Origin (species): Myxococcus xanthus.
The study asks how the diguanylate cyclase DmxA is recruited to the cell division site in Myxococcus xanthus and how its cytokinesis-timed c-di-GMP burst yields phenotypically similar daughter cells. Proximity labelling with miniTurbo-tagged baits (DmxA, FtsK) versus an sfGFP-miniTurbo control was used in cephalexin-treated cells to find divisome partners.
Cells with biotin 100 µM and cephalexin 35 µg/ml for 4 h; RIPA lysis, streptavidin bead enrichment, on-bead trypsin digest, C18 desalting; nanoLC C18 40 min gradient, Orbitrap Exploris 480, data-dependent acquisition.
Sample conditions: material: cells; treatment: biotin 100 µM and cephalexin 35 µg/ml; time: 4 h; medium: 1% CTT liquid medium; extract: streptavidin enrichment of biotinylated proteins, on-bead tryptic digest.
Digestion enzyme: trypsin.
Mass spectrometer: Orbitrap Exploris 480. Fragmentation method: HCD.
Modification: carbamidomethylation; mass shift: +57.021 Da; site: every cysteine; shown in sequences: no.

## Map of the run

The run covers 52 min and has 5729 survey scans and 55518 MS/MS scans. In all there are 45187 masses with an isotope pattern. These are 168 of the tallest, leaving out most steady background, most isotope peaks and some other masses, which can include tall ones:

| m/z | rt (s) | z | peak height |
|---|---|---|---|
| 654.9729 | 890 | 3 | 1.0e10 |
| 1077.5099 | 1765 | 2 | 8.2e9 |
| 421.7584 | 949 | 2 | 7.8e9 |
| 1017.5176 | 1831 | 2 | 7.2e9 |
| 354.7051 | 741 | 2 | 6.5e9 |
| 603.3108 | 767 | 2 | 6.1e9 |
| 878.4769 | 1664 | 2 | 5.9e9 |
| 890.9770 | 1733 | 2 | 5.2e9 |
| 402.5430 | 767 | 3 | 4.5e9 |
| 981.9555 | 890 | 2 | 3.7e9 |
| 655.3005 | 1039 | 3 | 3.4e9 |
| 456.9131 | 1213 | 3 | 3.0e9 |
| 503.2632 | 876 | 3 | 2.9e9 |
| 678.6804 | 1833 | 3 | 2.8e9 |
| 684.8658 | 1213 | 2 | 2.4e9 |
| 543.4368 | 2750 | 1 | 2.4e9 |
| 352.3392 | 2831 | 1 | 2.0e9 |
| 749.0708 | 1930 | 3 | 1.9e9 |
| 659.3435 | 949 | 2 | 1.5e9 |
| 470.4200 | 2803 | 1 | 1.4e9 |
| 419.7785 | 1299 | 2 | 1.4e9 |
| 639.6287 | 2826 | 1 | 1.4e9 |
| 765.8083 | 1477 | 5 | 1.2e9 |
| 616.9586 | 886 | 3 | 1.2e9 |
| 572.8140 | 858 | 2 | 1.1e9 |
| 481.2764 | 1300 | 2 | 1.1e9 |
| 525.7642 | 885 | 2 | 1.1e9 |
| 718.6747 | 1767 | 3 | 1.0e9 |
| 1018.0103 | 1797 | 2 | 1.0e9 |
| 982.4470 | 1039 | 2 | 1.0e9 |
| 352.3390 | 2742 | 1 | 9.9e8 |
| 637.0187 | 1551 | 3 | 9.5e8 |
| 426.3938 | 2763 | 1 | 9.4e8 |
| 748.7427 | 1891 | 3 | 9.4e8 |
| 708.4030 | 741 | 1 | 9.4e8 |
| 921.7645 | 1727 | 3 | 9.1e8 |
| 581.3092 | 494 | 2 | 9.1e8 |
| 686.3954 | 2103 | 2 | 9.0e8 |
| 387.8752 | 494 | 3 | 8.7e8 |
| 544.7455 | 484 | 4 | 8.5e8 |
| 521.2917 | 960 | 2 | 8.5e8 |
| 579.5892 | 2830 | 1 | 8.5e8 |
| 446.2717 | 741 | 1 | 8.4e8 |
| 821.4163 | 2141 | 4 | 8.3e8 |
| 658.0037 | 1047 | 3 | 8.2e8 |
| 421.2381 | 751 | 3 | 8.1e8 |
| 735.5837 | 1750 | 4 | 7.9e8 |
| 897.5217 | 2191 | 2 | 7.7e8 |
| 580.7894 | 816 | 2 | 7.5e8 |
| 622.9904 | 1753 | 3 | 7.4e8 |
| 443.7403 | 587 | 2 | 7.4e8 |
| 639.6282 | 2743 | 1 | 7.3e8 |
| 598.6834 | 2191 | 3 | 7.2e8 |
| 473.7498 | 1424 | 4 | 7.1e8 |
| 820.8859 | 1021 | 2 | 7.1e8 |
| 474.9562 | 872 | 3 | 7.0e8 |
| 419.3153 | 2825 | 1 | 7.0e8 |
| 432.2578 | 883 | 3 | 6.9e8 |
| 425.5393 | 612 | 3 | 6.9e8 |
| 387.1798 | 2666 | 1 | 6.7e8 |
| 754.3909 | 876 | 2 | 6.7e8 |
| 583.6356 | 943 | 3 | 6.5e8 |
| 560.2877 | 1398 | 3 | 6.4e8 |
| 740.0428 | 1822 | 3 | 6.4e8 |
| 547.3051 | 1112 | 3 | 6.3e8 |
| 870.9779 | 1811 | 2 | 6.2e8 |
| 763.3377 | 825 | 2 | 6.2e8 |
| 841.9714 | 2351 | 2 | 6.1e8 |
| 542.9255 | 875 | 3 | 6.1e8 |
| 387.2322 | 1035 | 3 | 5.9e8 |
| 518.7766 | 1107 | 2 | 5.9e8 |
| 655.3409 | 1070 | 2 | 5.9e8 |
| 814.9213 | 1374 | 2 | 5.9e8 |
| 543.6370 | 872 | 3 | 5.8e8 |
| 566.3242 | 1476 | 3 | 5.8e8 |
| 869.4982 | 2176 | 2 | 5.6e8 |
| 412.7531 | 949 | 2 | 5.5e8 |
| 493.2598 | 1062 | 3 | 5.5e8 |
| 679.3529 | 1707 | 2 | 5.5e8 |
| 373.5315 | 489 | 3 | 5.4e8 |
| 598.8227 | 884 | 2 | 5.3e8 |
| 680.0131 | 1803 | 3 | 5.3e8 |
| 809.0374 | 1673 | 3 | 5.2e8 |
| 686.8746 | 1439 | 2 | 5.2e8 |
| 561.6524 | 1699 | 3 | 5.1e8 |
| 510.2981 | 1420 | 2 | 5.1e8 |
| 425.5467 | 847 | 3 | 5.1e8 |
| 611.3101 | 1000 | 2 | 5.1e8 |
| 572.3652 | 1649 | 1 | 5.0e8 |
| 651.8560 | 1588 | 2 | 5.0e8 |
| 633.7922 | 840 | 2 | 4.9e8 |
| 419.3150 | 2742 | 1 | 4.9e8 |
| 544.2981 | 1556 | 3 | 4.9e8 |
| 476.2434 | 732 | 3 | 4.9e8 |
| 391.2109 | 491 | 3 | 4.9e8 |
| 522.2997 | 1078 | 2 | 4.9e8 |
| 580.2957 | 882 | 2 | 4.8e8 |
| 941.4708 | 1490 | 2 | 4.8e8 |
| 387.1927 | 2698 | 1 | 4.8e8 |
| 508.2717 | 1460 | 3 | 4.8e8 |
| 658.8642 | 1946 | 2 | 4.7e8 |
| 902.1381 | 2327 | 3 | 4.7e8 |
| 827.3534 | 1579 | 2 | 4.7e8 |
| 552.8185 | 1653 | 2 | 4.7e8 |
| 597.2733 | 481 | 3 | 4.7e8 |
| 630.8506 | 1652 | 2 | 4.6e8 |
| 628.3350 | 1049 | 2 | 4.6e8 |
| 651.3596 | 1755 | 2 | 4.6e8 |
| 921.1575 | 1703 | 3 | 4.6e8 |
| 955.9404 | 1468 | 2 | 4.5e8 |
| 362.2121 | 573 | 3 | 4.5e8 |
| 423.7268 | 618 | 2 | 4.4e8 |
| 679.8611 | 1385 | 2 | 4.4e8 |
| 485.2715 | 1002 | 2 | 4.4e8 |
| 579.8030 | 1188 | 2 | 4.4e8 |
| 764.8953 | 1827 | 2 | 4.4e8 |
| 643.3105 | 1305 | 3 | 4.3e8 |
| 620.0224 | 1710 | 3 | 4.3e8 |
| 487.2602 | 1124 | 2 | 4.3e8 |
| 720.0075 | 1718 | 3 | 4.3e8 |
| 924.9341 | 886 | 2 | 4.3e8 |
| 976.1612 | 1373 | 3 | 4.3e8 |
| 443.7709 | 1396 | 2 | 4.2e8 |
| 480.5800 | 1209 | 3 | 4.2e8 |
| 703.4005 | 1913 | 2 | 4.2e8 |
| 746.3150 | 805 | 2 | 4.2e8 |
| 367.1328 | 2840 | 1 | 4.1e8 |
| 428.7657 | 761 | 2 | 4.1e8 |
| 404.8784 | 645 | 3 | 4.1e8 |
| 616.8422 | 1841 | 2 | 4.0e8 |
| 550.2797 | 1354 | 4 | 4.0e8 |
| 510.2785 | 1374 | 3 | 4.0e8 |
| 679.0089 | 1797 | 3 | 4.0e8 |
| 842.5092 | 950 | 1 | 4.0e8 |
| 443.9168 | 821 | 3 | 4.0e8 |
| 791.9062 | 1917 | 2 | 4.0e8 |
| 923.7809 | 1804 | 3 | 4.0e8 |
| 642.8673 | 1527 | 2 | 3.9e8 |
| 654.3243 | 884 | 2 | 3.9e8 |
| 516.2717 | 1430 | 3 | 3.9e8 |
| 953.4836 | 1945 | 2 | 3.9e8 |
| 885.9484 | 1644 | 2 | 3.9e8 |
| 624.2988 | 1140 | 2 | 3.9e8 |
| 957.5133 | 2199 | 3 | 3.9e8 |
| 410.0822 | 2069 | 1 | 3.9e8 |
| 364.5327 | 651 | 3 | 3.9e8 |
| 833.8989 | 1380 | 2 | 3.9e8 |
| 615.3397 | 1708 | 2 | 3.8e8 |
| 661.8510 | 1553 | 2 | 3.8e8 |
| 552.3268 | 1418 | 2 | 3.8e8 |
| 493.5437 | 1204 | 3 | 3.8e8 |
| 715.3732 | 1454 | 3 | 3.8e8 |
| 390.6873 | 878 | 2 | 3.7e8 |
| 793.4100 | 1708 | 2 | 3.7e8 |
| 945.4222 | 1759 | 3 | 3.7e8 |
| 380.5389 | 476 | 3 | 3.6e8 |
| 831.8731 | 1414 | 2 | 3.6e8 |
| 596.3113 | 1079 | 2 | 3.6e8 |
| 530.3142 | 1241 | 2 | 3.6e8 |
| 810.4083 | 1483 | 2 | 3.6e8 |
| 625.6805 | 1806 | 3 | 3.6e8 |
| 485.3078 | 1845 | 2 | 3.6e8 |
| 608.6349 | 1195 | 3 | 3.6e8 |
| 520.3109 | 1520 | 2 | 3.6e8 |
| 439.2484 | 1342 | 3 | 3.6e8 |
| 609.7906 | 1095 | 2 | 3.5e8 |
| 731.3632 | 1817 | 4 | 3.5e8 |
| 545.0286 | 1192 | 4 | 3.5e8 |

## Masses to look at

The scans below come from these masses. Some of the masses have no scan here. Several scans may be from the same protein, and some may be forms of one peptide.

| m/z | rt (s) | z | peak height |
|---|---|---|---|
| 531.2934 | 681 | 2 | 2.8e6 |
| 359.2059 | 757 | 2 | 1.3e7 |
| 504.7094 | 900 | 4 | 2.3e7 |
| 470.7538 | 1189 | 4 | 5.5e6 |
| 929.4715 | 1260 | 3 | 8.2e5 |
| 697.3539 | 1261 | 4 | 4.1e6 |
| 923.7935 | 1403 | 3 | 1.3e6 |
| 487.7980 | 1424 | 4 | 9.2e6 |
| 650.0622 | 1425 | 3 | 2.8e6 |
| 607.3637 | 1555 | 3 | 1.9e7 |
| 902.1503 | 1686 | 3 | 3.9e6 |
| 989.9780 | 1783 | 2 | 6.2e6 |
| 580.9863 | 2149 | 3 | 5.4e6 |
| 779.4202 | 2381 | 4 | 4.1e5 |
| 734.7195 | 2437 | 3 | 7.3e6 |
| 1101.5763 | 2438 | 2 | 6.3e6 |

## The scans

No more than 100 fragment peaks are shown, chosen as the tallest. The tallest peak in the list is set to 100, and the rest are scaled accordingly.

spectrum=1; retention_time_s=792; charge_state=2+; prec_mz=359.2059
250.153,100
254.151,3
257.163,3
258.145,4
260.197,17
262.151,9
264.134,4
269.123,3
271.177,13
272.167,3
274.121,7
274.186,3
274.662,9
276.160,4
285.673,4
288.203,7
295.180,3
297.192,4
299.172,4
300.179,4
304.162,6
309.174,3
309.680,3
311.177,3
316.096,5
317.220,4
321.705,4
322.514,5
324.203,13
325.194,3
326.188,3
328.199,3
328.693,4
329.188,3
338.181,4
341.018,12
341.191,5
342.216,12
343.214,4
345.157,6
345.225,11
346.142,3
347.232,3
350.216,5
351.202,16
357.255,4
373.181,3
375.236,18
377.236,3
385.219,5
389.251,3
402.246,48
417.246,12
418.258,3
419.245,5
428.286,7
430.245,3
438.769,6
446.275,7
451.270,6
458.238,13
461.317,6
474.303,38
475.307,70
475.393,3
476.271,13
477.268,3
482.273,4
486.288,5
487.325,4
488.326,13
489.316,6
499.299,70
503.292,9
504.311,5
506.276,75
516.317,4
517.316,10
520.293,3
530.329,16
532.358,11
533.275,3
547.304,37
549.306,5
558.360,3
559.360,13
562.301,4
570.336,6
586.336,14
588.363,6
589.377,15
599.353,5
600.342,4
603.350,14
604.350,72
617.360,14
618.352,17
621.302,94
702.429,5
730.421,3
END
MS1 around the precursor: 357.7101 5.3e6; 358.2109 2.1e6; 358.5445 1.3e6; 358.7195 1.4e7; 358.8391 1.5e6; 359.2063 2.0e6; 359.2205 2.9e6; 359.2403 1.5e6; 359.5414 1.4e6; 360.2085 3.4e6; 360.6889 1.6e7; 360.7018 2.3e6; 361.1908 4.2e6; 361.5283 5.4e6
What each peak is: 288.203 = y2 +IR; 345.225 = y3 +G; 402.246 = y4 +G; 499.299 = y5 +P; 250.153 = y5^2; 570.336 = y6 +A; 285.673 = y6^2; 271.177 = y2-17; 328.199 = y3-17; 385.219 = y4-17; 482.273 = y5-17
Candidate: FAPGGIR (0.85)

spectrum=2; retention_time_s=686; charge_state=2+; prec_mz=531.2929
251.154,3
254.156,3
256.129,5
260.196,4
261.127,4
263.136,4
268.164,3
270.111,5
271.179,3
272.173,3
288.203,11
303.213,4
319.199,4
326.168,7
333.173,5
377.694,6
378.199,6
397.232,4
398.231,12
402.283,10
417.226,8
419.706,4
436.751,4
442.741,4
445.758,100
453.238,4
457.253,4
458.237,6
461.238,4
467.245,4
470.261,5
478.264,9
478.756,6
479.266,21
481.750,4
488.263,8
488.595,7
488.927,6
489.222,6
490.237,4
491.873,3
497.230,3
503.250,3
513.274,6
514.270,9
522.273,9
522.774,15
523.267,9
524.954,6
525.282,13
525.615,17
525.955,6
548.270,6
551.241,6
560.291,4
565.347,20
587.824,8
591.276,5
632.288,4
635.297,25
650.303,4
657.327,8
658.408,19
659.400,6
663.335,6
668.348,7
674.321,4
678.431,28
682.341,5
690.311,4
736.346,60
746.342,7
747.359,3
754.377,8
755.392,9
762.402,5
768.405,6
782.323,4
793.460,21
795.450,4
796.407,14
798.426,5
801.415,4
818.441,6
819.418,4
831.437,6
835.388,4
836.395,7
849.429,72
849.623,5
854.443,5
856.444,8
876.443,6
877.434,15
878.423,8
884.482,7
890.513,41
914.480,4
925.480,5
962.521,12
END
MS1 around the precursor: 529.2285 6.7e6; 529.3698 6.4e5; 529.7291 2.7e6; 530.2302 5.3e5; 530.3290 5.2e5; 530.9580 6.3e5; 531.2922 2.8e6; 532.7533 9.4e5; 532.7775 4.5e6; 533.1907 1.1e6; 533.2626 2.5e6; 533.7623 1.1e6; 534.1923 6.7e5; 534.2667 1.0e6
What each peak is: 333.173 = y3 +DAK; 461.238 = y4 +Q; 548.270 = y5 +S; 635.297 = y6 +S; 736.346 = y7 +T; 849.429 = y8 +I; 962.521 = y9 +L; 831.437 = y8-18; 522.774 = p-17^2
Candidate: VLITSSQDAK (0.95)
Looks chimeric with: GNPDLYVKR [z=2] - 303.213 = y2; 402.283 = y3; 565.347 = y4; 678.431 = y5; 793.460 = y6; 890.513 = y7

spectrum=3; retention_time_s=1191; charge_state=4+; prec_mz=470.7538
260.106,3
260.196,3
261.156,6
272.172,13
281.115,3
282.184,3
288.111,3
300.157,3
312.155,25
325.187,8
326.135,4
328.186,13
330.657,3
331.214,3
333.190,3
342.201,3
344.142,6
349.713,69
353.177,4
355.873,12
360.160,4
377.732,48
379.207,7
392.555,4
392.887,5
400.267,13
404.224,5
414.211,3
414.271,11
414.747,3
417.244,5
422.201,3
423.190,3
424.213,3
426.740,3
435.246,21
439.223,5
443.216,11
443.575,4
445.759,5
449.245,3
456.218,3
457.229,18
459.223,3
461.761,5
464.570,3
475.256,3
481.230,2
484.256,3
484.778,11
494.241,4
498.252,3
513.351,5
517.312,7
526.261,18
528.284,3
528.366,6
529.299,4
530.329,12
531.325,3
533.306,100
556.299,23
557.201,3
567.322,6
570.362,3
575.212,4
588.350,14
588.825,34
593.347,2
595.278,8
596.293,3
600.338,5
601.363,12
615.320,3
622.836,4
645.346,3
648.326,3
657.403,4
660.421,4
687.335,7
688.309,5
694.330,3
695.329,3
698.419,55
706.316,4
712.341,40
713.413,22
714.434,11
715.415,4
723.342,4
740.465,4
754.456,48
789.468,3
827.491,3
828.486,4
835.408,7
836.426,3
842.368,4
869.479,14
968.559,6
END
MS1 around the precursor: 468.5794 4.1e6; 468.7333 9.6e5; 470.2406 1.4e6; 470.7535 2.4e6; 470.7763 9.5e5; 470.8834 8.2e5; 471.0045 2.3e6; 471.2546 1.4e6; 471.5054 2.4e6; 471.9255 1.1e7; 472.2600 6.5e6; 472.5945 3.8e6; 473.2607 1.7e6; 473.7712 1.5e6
What each peak is: 272.172 = y2 +PR; 400.267 = y3 +K; 528.366 = y4 +K; 657.403 = y5 +E; 754.456 = y6 +P; 377.732 = y6^2; 869.479 = y7 +D; 435.246 = y7^2; 968.559 = y8 +V; 484.778 = y8^2; 533.306 = y9^2 +P; 355.873 = y9^3; 328.186 = b3 +VEV; 443.216 = b4 +D; 556.299 = b5 +L; 687.335 = b6 +M; 588.825 = y10-17^2; 312.155 = internal PVD; 325.187 = internal QPV; 326.135 = internal EVD-18; 344.142 = internal EVD; 360.160 = internal DLM; 457.229 = internal EVDL
Candidate: VEVDLMQPVDPEKKPR (0.99)
Looks chimeric with: LEPALLER [z=2] - 417.244 = y3; 530.329 = y4; 601.363 = y5; 698.419 = y6

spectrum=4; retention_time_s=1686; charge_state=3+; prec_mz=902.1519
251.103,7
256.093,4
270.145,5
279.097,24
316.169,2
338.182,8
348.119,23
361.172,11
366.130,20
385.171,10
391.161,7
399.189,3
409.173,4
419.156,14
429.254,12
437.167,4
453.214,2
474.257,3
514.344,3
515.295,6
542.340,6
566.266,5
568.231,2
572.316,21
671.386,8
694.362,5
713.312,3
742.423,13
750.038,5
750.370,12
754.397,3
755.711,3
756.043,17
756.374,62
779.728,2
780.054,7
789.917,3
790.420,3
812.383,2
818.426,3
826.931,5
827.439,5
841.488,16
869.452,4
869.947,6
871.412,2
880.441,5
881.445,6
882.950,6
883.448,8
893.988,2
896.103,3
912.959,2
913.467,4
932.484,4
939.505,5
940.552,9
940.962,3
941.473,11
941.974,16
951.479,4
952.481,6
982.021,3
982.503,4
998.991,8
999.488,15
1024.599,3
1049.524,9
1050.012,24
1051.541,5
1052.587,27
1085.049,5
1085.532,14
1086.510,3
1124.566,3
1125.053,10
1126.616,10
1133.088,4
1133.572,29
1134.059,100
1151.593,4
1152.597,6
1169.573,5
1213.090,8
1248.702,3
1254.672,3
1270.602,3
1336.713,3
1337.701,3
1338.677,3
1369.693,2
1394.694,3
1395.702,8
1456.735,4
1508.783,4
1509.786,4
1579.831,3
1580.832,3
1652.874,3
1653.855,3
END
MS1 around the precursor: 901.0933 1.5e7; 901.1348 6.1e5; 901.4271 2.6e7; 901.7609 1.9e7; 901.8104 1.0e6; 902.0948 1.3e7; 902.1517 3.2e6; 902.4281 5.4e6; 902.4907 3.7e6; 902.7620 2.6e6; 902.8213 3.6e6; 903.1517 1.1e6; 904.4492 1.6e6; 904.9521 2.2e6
What each peak is: 515.295 = y5; 572.316 = y6 +G; 671.386 = y7 +V; 742.423 = y8 +A; 841.488 = y9 +V; 940.552 = y10 +V; 1126.616 = y12 +GE; 1254.672 = y14 +GA; 1369.693 = y15 +D; 1456.735 = y16 +S; 1652.874 = y18 +PV; 826.931 = y18^2; 939.505 = b9; 1052.587 = b10 +I; 1248.702 = b12 +PV; 754.397 = b15^2 +SDG; 789.917 = b16^2 +A; 818.426 = b17^2 +G; 882.950 = b18^2 +E; 932.484 = b19^2 +V; 982.021 = b20^2 +V; 1024.599 = a10; 790.420 = b16^2+i; 827.439 = y18^2+i; 883.448 = b18^2+i
Candidate: YPGPRPASLIPVSDGAGEVVAVGPGVSR (0.99)
Looks chimeric with: YDSAPATDGSGTALGWTVAWKNNYR [z=3] - 279.097 = b2; 338.182 = y2; 366.130 = b3; 437.167 = b4; 566.266 = y4; 694.362 = y5; 880.441 = y6; 951.479 = y7; 1151.593 = y9; 1394.694 = y11

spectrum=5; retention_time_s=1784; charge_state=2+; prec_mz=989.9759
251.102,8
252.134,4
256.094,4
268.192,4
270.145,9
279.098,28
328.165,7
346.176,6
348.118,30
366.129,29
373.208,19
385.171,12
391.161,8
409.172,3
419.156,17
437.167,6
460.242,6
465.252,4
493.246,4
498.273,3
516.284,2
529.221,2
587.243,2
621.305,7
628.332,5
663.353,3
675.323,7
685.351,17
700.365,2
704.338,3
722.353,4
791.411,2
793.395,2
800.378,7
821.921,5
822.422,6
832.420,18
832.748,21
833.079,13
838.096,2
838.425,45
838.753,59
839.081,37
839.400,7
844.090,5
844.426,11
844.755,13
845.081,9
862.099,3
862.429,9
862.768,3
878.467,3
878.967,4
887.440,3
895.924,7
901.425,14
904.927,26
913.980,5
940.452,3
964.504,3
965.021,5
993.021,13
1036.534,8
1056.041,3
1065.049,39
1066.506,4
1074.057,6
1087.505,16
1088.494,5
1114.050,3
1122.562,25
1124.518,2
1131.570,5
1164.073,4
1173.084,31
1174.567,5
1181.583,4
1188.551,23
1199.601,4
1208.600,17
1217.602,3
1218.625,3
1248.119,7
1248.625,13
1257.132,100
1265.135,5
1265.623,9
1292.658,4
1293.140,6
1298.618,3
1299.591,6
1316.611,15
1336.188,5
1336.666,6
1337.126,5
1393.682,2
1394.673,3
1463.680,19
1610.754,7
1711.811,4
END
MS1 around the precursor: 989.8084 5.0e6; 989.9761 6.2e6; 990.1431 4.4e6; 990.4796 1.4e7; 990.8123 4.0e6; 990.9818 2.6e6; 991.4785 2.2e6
What each peak is: 373.208 = y3 +PEK; 460.242 = y4 +S; 628.332 = y6 +PA; 685.351 = y7 +G; 800.378 = y8 +D; 901.425 = y9 +T; 1087.505 = y10 +W; 1188.551 = y11 +T; 1316.611 = y12 +Q; 1463.680 = y13 +F; 1610.754 = y14 +F; 1711.811 = y15 +T; 904.927 = y16^2 +P; 940.452 = y17^2 +A; 516.284 = b5; 663.353 = b6 +F; 791.411 = b7 +Q; 1298.618 = y12-18; 1299.591 = y12-17; 895.924 = y16-18^2; 498.273 = b5-18
Candidate: VAPTFFQTWTDGPASPEK (0.99)

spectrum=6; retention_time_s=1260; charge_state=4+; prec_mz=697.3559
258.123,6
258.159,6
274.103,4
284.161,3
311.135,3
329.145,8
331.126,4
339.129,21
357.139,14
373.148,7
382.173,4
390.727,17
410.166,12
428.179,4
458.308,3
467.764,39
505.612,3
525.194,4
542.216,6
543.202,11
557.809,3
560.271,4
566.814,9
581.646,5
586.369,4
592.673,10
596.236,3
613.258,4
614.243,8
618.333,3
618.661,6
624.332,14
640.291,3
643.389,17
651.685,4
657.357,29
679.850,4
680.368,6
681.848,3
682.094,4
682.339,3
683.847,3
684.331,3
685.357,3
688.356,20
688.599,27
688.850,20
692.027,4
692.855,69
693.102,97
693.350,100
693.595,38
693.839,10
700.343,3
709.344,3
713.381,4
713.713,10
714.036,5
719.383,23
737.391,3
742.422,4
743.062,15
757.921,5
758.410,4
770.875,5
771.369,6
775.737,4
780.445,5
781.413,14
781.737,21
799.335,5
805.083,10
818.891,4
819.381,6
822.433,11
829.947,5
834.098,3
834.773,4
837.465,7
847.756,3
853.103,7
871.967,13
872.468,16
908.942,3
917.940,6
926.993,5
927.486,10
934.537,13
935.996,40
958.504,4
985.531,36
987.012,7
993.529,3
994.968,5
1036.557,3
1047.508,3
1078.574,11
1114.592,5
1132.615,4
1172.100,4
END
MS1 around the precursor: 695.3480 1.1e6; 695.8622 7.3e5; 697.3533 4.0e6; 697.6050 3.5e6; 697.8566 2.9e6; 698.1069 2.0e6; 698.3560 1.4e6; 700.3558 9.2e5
What each peak is: 458.308 = y4; 586.369 = y5 +Q; 643.389 = y6 +G; 780.445 = y7 +H; 390.727 = y7^2; 837.465 = y8 +G; 467.764 = y9^2 +P; 1132.615 = y11 +PT; 566.814 = y11^2; 757.921 = y14^2 +RPE; 505.612 = y14^3; 822.433 = y15^2 +E; 871.967 = y16^2 +V; 581.646 = y16^3; 935.996 = y17^2 +Q; 624.332 = y17^3; 985.531 = y18^2 +V; 657.357 = y18^3; 1078.574 = y19^2 +W; 719.383 = y19^3; 743.062 = y20^3 +A; 781.413 = y21^3 +D; 805.083 = y22^3 +A; 834.098 = y23^3 +S; 853.103 = y24^3 +G; 557.809 = y11-18^2; 926.993 = y17-18^2; 927.486 = y17-17^2; 357.139 = b4-17; 428.179 = b5-17; 542.216 = b6-18; 543.202 = b6-17; 613.258 = b7-18; 614.243 = b7-17; 799.335 = b8-18; 818.891 = b15-18^2; 819.381 = b15-17^2; 917.940 = b17-18^2; 994.968 = b19-18^2; 692.855 = p-18^4; 693.102 = p-17^4; 258.123 = internal AW; 274.103 = internal SAD; 331.126 = internal GSAD; 373.148 = internal DAW; 693.350 = p-17^4+i; 693.595 = p-17^4+2i; 872.468 = y16^2+i
Candidate: QTGSADAWVQVERPEPTPGHGQALVR (0.99)

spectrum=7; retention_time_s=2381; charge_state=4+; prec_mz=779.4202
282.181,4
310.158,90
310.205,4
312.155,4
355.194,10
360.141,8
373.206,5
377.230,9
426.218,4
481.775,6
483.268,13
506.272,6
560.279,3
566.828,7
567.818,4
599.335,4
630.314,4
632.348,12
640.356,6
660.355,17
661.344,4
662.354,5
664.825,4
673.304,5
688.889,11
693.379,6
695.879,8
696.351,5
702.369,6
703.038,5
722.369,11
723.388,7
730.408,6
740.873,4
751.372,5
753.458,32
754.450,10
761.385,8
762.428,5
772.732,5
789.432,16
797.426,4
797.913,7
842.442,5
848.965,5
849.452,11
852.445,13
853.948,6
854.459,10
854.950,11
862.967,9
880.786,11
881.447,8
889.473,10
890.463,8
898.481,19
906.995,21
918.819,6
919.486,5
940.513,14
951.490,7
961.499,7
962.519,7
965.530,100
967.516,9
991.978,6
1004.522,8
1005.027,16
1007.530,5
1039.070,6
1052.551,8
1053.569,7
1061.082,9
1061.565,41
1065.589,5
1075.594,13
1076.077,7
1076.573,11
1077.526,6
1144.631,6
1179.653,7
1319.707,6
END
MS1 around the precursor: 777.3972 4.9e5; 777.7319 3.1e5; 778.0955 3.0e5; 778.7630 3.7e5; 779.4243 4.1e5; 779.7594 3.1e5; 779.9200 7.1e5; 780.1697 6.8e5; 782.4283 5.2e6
What each peak is: 373.206 = y3 +EPK; 753.458 = y7; 377.230 = y7^2; 965.530 = y9 +PD; 483.268 = y9^2; 1319.707 = y10 +K(bio); 660.355 = y10^2; 695.879 = y11^2 +A; 797.913 = y13^2 +GF; 762.428 = b8; 849.452 = b9 +S; 481.775 = b10^2 +L; 566.828 = b12^2 +IG; 632.348 = b13^2 +M; 688.889 = b14^2 +L; 789.432 = b17^2 +SGG; 862.967 = b18^2 +F; 898.481 = b19^2 +A; 355.194 = y3-18; 853.948 = b18-18^2; 854.459 = b18-17^2; 889.473 = b19-18^2; 282.181 = internal PAL
Candidate: ATKPGGHISLIGMLSGGFAK(bio)PDPALVEPK (0.40)

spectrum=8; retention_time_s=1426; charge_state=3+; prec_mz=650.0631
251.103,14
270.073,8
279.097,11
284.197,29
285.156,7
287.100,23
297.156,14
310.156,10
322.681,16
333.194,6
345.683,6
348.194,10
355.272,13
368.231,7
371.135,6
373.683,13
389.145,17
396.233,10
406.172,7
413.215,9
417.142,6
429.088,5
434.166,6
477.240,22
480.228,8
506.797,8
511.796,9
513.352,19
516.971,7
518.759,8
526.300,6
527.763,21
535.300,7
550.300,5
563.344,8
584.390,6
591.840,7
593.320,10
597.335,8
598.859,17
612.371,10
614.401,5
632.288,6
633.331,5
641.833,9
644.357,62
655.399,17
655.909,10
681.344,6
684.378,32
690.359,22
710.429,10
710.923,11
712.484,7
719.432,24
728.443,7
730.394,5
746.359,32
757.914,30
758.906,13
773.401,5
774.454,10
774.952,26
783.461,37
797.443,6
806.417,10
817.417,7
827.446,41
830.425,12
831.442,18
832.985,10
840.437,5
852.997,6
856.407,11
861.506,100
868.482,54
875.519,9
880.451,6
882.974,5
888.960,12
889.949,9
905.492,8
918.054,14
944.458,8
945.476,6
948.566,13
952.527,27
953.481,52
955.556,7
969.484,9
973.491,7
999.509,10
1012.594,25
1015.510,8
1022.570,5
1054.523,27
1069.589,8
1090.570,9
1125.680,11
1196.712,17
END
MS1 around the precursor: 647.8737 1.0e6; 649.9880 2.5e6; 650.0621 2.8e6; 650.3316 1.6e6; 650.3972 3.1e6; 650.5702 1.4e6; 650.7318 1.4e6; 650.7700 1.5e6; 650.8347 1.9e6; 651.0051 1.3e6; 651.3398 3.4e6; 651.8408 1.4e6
What each peak is: 513.352 = y4; 584.390 = y5 +A; 712.484 = y6 +K; 1012.594 = y10; 506.797 = y10^2; 1125.680 = y11 +I; 563.344 = y11^2; 1196.712 = y12 +A; 598.859 = y12^2; 655.399 = y13^2 +I; 719.432 = y14^2 +Q; 783.461 = y15^2 +Q; 832.985 = y16^2 +V; 861.506 = y17^2 +G; 918.054 = y18^2 +L; 612.371 = y18^3; 284.197 = b3 +ILG; 710.429 = y14-18^2; 710.923 = y14-17^2; 774.454 = y15-18^2; 774.952 = y15-17^2; 852.997 = y17-17^2; 285.156 = internal GVQ; 413.215 = internal GVQQ
Candidate: ILGVQQIAIGGADKAPLRK (0.99)

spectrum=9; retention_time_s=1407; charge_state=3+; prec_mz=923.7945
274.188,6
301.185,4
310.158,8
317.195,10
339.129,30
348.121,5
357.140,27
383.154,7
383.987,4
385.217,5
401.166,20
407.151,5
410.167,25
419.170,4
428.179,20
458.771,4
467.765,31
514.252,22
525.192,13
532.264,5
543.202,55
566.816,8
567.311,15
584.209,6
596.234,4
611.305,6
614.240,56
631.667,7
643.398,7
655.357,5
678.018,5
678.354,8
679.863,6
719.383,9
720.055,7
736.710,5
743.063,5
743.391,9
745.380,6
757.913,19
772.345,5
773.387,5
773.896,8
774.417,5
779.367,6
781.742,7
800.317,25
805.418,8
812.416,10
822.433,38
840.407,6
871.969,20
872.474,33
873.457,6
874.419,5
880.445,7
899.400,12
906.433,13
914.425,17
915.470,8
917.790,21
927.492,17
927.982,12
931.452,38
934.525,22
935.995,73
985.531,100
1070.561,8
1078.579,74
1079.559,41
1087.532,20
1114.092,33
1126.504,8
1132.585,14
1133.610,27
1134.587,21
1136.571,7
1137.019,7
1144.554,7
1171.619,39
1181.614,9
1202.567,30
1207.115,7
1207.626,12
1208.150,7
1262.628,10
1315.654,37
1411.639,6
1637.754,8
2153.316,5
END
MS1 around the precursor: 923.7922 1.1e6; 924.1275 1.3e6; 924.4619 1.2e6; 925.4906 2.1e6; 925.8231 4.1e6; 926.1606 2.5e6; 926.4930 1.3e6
Relative to scan 6, this peptide measures about 17.03 Da lighter. The peaks in common include scan 6's y9^2, y11^2, y14^2, y15^2, y16^2, y17^2, y18^2 and y19^2.
What each peak is: 274.188 = y2 +VR; 643.398 = y6; 934.525 = y9 +PGH; 467.765 = y9^2; 566.816 = y11^2 +PT; 679.863 = y13^2 +PE; 757.913 = y14^2 +R; 822.433 = y15^2 +E; 871.969 = y16^2 +V; 935.995 = y17^2 +Q; 985.531 = y18^2 +V; 1078.579 = y19^2 +W; 1114.092 = y20^2 +A; 1171.619 = y21^2 +D; 1207.115 = y22^2 +A; 357.140 = b4; 428.179 = b5 +A; 543.202 = b6 +D; 614.240 = b7 +A; 800.317 = b8 +W; 899.400 = b9 +V; 1126.504 = b11 +QV; 1411.639 = b13 +ER; 1637.754 = b15 +PE; 927.492 = y17-17^2; 339.129 = b4-18; 410.167 = b5-18; 525.192 = b6-18; 596.234 = b7-18; 917.790 = p-18^3; 385.217 = internal VER; 872.474 = y16^2+i; 1207.626 = y22^2+i
Candidate: (pyro)-QTGSADAWVQVERPEPTPGHGQALVR (0.99)

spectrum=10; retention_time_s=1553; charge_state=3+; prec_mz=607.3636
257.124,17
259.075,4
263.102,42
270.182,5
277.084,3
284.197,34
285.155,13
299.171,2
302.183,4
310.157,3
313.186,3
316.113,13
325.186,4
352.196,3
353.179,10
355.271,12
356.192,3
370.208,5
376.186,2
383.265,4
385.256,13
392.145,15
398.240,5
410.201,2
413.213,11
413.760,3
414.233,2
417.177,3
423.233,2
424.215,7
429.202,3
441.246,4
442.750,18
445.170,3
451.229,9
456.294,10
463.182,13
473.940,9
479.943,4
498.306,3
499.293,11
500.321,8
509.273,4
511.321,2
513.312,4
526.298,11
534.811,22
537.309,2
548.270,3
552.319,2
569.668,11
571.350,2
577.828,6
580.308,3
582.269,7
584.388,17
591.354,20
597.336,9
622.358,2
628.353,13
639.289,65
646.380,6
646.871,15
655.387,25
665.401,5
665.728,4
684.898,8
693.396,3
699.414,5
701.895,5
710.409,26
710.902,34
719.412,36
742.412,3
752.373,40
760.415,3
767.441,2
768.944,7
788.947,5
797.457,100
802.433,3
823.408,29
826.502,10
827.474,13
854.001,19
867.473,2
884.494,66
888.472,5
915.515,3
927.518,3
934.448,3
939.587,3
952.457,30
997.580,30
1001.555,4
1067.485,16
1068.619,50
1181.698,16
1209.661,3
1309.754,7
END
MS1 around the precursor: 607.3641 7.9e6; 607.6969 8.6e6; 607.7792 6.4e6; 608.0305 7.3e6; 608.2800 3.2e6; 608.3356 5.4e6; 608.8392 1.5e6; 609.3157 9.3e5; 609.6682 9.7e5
Relative to scan 8, the neutral mass is about 128.10 Da lighter. Shared peaks include scan 8's b3. Shifted by that mass, divided by the ion's charge: scan 8's y4 to 385.256 (y3 here), y5 to 456.294 (y4 here), y6 to 584.388 (y5 here), y10 to 884.494 (y9 here), y10^2 to 442.750 (y9^2 here).
What each peak is: 385.256 = y3 +PLR; 456.294 = y4 +A; 584.388 = y5 +K; 699.414 = y6 +D; 827.474 = y8 +GA; 884.494 = y9 +G; 442.750 = y9^2; 997.580 = y10 +I; 499.293 = y10^2; 1068.619 = y11 +A; 534.811 = y11^2; 1181.698 = y12 +I; 591.354 = y12^2; 1309.754 = y13 +Q; 655.387 = y13^2; 719.412 = y14^2 +Q; 768.944 = y15^2 +V; 797.457 = y16^2 +G; 854.001 = y17^2 +L; 569.668 = y17^3; 284.197 = b3 +ILG; 383.265 = b4 +V; 511.321 = b5 +Q; 867.473 = y9-17; 526.298 = y11-17^2; 646.380 = y13-18^2; 646.871 = y13-17^2; 710.409 = y14-18^2; 710.902 = y14-17^2; 788.947 = y16-17^2; 622.358 = b6-17; 355.271 = a4; 257.124 = internal QQ; 270.182 = internal LGV; 285.155 = internal GVQ; 299.171 = internal AIGG; 313.186 = internal QIA; 356.192 = internal VQQ; 370.208 = internal QQI; 398.240 = internal LGVQ; 413.213 = internal GVQQ; 441.246 = internal QQIA
Candidate: ILGVQQIAIGGADKAPLR (0.99)
Looks chimeric with: FDEALGMFER [z=2] - 263.102 = b2; 392.145 = b3; 451.229 = y3; 463.182 = b4; 582.269 = y4; 639.289 = y5; 752.373 = y6; 823.408 = y7; 952.457 = y8; 1067.485 = y9

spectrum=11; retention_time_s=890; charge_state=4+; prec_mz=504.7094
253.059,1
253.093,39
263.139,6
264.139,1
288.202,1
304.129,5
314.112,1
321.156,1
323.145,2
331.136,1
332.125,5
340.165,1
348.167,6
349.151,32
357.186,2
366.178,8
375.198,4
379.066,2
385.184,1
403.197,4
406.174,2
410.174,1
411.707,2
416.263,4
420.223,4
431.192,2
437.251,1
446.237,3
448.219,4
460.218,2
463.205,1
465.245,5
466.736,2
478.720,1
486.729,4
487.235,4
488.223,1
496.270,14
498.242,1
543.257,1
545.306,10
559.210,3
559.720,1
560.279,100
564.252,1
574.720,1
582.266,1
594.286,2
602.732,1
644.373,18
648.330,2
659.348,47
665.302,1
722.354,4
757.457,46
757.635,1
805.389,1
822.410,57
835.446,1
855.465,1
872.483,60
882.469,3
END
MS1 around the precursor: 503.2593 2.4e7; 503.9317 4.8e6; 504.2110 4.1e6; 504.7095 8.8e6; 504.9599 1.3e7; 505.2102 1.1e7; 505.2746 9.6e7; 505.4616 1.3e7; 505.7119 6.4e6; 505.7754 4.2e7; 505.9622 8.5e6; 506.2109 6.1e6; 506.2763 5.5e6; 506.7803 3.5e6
What each peak is: no assignments
Candidate: no confident match
A peptide near this m/z would explain some peaks: HDLVEQLR [z=2] - 253.093 = b2; 288.202 = y2; 366.178 = b3; 416.263 = y3; 465.245 = b4; 545.306 = y4; 594.286 = b5; 644.373 = y5; 757.457 = y6; 872.483 = y7

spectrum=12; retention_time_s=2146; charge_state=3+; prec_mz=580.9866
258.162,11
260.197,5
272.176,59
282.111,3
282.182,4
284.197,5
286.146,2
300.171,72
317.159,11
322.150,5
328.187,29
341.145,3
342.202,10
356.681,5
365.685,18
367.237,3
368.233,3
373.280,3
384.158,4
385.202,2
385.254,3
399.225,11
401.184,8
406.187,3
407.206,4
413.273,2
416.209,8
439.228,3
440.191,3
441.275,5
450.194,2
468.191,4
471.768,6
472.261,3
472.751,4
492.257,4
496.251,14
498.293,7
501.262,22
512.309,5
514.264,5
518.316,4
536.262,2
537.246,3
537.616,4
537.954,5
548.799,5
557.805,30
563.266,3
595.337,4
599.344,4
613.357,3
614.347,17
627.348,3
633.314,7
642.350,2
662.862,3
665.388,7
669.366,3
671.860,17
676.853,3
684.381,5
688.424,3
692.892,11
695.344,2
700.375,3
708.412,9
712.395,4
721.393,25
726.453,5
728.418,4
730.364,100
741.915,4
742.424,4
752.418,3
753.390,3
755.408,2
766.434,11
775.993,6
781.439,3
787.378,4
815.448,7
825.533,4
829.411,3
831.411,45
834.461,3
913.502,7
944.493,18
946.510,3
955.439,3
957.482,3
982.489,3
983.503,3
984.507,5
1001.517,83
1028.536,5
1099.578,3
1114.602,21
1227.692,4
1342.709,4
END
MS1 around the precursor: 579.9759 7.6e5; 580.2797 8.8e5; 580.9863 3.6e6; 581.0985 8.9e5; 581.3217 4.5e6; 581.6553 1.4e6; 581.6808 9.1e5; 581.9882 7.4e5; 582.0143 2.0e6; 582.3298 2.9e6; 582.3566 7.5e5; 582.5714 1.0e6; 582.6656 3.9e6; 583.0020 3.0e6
What each peak is: 439.228 = y3 +TYR; 496.251 = y4 +G; 633.314 = y5 +H; 317.159 = y5^2; 730.364 = y6 +P; 365.685 = y6^2; 831.411 = y7 +T; 416.209 = y7^2; 944.493 = y8 +L; 472.751 = y8^2; 1001.517 = y9 +G; 501.262 = y9^2; 1114.602 = y10 +L; 557.805 = y10^2; 1227.692 = y11 +L; 614.347 = y11^2; 1342.709 = y12 +D; 671.860 = y12^2; 721.393 = y13^2 +V; 300.171 = b2 +LW; 514.264 = b4 +VD; 627.348 = b5 +L; 356.681 = y6-18^2; 407.206 = y7-18^2; 983.503 = y9-18; 492.257 = y9-18^2; 548.799 = y10-18^2; 712.395 = y13-18^2; 272.176 = a2; 284.197 = internal LLG; 342.202 = internal DLL; 399.225 = internal DLLG; 401.184 = internal WVD
Candidate: LWVDLLGLTPHGTYR (0.99)
Looks chimeric with: VIDGSVAADFTYEIIK [z=3] - 260.197 = y2; 328.187 = b3; 373.280 = y3; 642.350 = b7; 665.388 = y5; 766.434 = y6; 913.502 = y7; 1028.536 = y8

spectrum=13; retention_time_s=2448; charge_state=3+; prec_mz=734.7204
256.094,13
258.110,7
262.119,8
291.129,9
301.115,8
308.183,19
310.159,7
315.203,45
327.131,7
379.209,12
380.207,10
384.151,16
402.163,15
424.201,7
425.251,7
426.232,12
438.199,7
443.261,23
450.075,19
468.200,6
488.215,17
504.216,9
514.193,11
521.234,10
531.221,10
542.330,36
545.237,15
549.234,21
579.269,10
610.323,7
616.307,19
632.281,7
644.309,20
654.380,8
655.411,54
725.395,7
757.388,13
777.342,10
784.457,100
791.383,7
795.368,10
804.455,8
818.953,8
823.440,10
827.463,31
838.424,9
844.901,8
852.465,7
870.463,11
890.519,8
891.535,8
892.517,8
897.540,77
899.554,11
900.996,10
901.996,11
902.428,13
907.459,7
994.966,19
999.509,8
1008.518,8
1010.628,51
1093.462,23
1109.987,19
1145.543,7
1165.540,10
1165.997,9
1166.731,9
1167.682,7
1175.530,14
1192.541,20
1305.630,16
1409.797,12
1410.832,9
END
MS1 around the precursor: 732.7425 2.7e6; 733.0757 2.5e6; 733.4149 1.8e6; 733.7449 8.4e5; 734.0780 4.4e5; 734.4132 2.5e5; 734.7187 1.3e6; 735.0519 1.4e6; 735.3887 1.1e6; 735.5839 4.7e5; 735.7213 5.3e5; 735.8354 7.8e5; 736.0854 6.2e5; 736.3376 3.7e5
What each peak is: 315.203 = y3 +APK; 443.261 = y4 +Q; 542.330 = y5 +V; 655.411 = y6 +L; 784.457 = y7 +E; 897.540 = y8 +I; 1010.628 = y9 +L; 1166.731 = y11 +GV; 1409.797 = y14 +GGE; 827.463 = y16^2 +PF; 900.996 = y17^2 +F; 402.163 = b4; 549.234 = b5 +F; 1093.462 = b11; 1192.541 = b12 +V; 1305.630 = b13 +L; 425.251 = y4-18; 426.232 = y4-17; 818.953 = y16-17^2; 256.094 = b3-18; 384.151 = b4-18; 531.221 = b5-18; 521.234 = a5; 258.110 = internal EQ; 301.115 = internal GGEG; 488.215 = internal PFGGE; 545.237 = internal PFGGEG
Candidate: GSEQFPFGGEGVLIELVQAPK (0.99)
Looks chimeric with: GFGFIAQDDGGADVFCHHTAIQTDGFR [z=4] - 262.119 = b3; 379.209 = y3; 907.459 = y8; 1008.518 = y9

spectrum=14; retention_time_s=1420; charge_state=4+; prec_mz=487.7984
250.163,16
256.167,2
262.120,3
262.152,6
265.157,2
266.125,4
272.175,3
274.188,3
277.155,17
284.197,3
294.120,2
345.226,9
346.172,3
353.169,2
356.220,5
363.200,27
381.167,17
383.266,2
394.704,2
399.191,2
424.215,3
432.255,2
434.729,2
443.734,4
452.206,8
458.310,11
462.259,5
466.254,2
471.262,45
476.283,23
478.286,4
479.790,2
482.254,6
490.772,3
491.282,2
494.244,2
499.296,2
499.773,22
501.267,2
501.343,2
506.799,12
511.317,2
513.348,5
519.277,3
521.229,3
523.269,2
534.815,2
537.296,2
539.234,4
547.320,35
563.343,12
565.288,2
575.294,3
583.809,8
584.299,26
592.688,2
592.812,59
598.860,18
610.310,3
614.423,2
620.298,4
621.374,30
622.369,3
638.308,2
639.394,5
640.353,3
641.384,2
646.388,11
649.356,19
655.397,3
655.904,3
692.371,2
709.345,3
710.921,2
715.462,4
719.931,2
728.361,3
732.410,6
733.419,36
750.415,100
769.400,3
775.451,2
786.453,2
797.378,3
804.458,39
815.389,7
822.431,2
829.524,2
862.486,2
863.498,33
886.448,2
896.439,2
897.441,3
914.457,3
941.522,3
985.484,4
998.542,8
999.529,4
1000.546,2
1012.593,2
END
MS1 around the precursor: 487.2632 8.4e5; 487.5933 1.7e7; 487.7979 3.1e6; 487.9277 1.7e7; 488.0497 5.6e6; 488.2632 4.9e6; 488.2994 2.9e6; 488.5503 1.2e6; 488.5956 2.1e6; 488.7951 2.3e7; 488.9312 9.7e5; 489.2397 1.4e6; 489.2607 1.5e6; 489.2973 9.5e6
The same neutral mass as scan 8, at another charge and at about the same time. The peaks in common include that scan's b3, y4, y10, y10^2, y11^2, y12^2 and y13^2.
What each peak is: 513.348 = y4; 478.286 = y9^2; 1012.593 = y10 +G; 506.799 = y10^2; 563.343 = y11^2 +I; 598.860 = y12^2 +A; 655.397 = y13^2 +I; 284.197 = b3 +ILG; 383.266 = b4 +V; 511.317 = b5 +Q; 639.394 = b6 +Q; 646.388 = y13-18^2; 710.921 = y14-17^2; 621.374 = b6-18; 655.904 = y13^2+i
Candidate: ILGVQQIAIGGADKAPLRK (0.90)
Looks chimeric with: YLWGHASVALTSR [z=3] - 262.152 = y2; 277.155 = b2; 363.200 = y3; 476.283 = y4; 547.320 = y5; 733.419 = y7; 804.458 = y8; 815.389 = b7; 914.457 = b8; 941.522 = y9; 985.484 = b9; 998.542 = y10

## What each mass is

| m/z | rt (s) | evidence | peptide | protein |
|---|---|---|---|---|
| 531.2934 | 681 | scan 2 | VLITSSQDAK | Oxidoreductase, zinc-binding dehydrogenase family (Q1DA20) |
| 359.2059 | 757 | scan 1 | FAPGGIR | VOC domain-containing protein (Q1D6F8) |
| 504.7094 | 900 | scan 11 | no label | - |
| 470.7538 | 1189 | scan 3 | VEVDLMQPVDPEKKPR | VOC domain-containing protein (Q1D6F8) |
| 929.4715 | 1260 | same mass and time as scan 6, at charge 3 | QTGSADAWVQVERPEPTPGHGQALVR | Oxidoreductase, zinc-binding dehydrogenase family (Q1DA20) |
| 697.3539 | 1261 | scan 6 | QTGSADAWVQVERPEPTPGHGQALVR | Oxidoreductase, zinc-binding dehydrogenase family (Q1DA20) |
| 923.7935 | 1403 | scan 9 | (pyro)-QTGSADAWVQVERPEPTPGHGQALVR | Oxidoreductase, zinc-binding dehydrogenase family (Q1DA20) |
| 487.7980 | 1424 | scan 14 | ILGVQQIAIGGADKAPLRK | VOC domain-containing protein (Q1D6F8) |
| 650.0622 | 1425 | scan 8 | ILGVQQIAIGGADKAPLRK | VOC domain-containing protein (Q1D6F8) |
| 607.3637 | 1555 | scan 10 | ILGVQQIAIGGADKAPLR | VOC domain-containing protein (Q1D6F8) |
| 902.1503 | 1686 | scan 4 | YPGPRPASLIPVSDGAGEVVAVGPGVSR | Oxidoreductase, zinc-binding dehydrogenase family (Q1DA20) |
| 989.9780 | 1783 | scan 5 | VAPTFFQTWTDGPASPEK | Oxidoreductase, zinc-binding dehydrogenase family (Q1DA20) |
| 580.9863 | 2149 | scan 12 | LWVDLLGLTPHGTYR | VOC domain-containing protein (Q1D6F8) |
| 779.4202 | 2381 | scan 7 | ATKPGGHISLIGMLSGGFAK(bio)PDPALVEPK (only a guess) | Oxidoreductase, zinc-binding dehydrogenase family (Q1DA20), if the peptide is right |
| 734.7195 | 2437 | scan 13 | GSEQFPFGGEGVLIELVQAPK | VOC domain-containing protein (Q1D6F8) |
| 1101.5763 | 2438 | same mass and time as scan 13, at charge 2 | GSEQFPFGGEGVLIELVQAPK | VOC domain-containing protein (Q1D6F8) |

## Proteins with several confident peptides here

- Scans 1, 3, 8, 10, 12, 13 and 14: 6 peptides of VOC domain-containing protein (MXAN_3575, Q1D6F8). These scans cover residues 33-66, 86-101, 131-137 and 152-172 of its 186 residues.
- Scans 2, 4, 5, 6 and 9: 4 peptides of Oxidoreductase, zinc-binding dehydrogenase family (MXAN_2282, Q1DA20). These scans cover residues 8-33, 51-78, 85-102 and 187-196 of its 336 residues. Scan 7 may belong here too.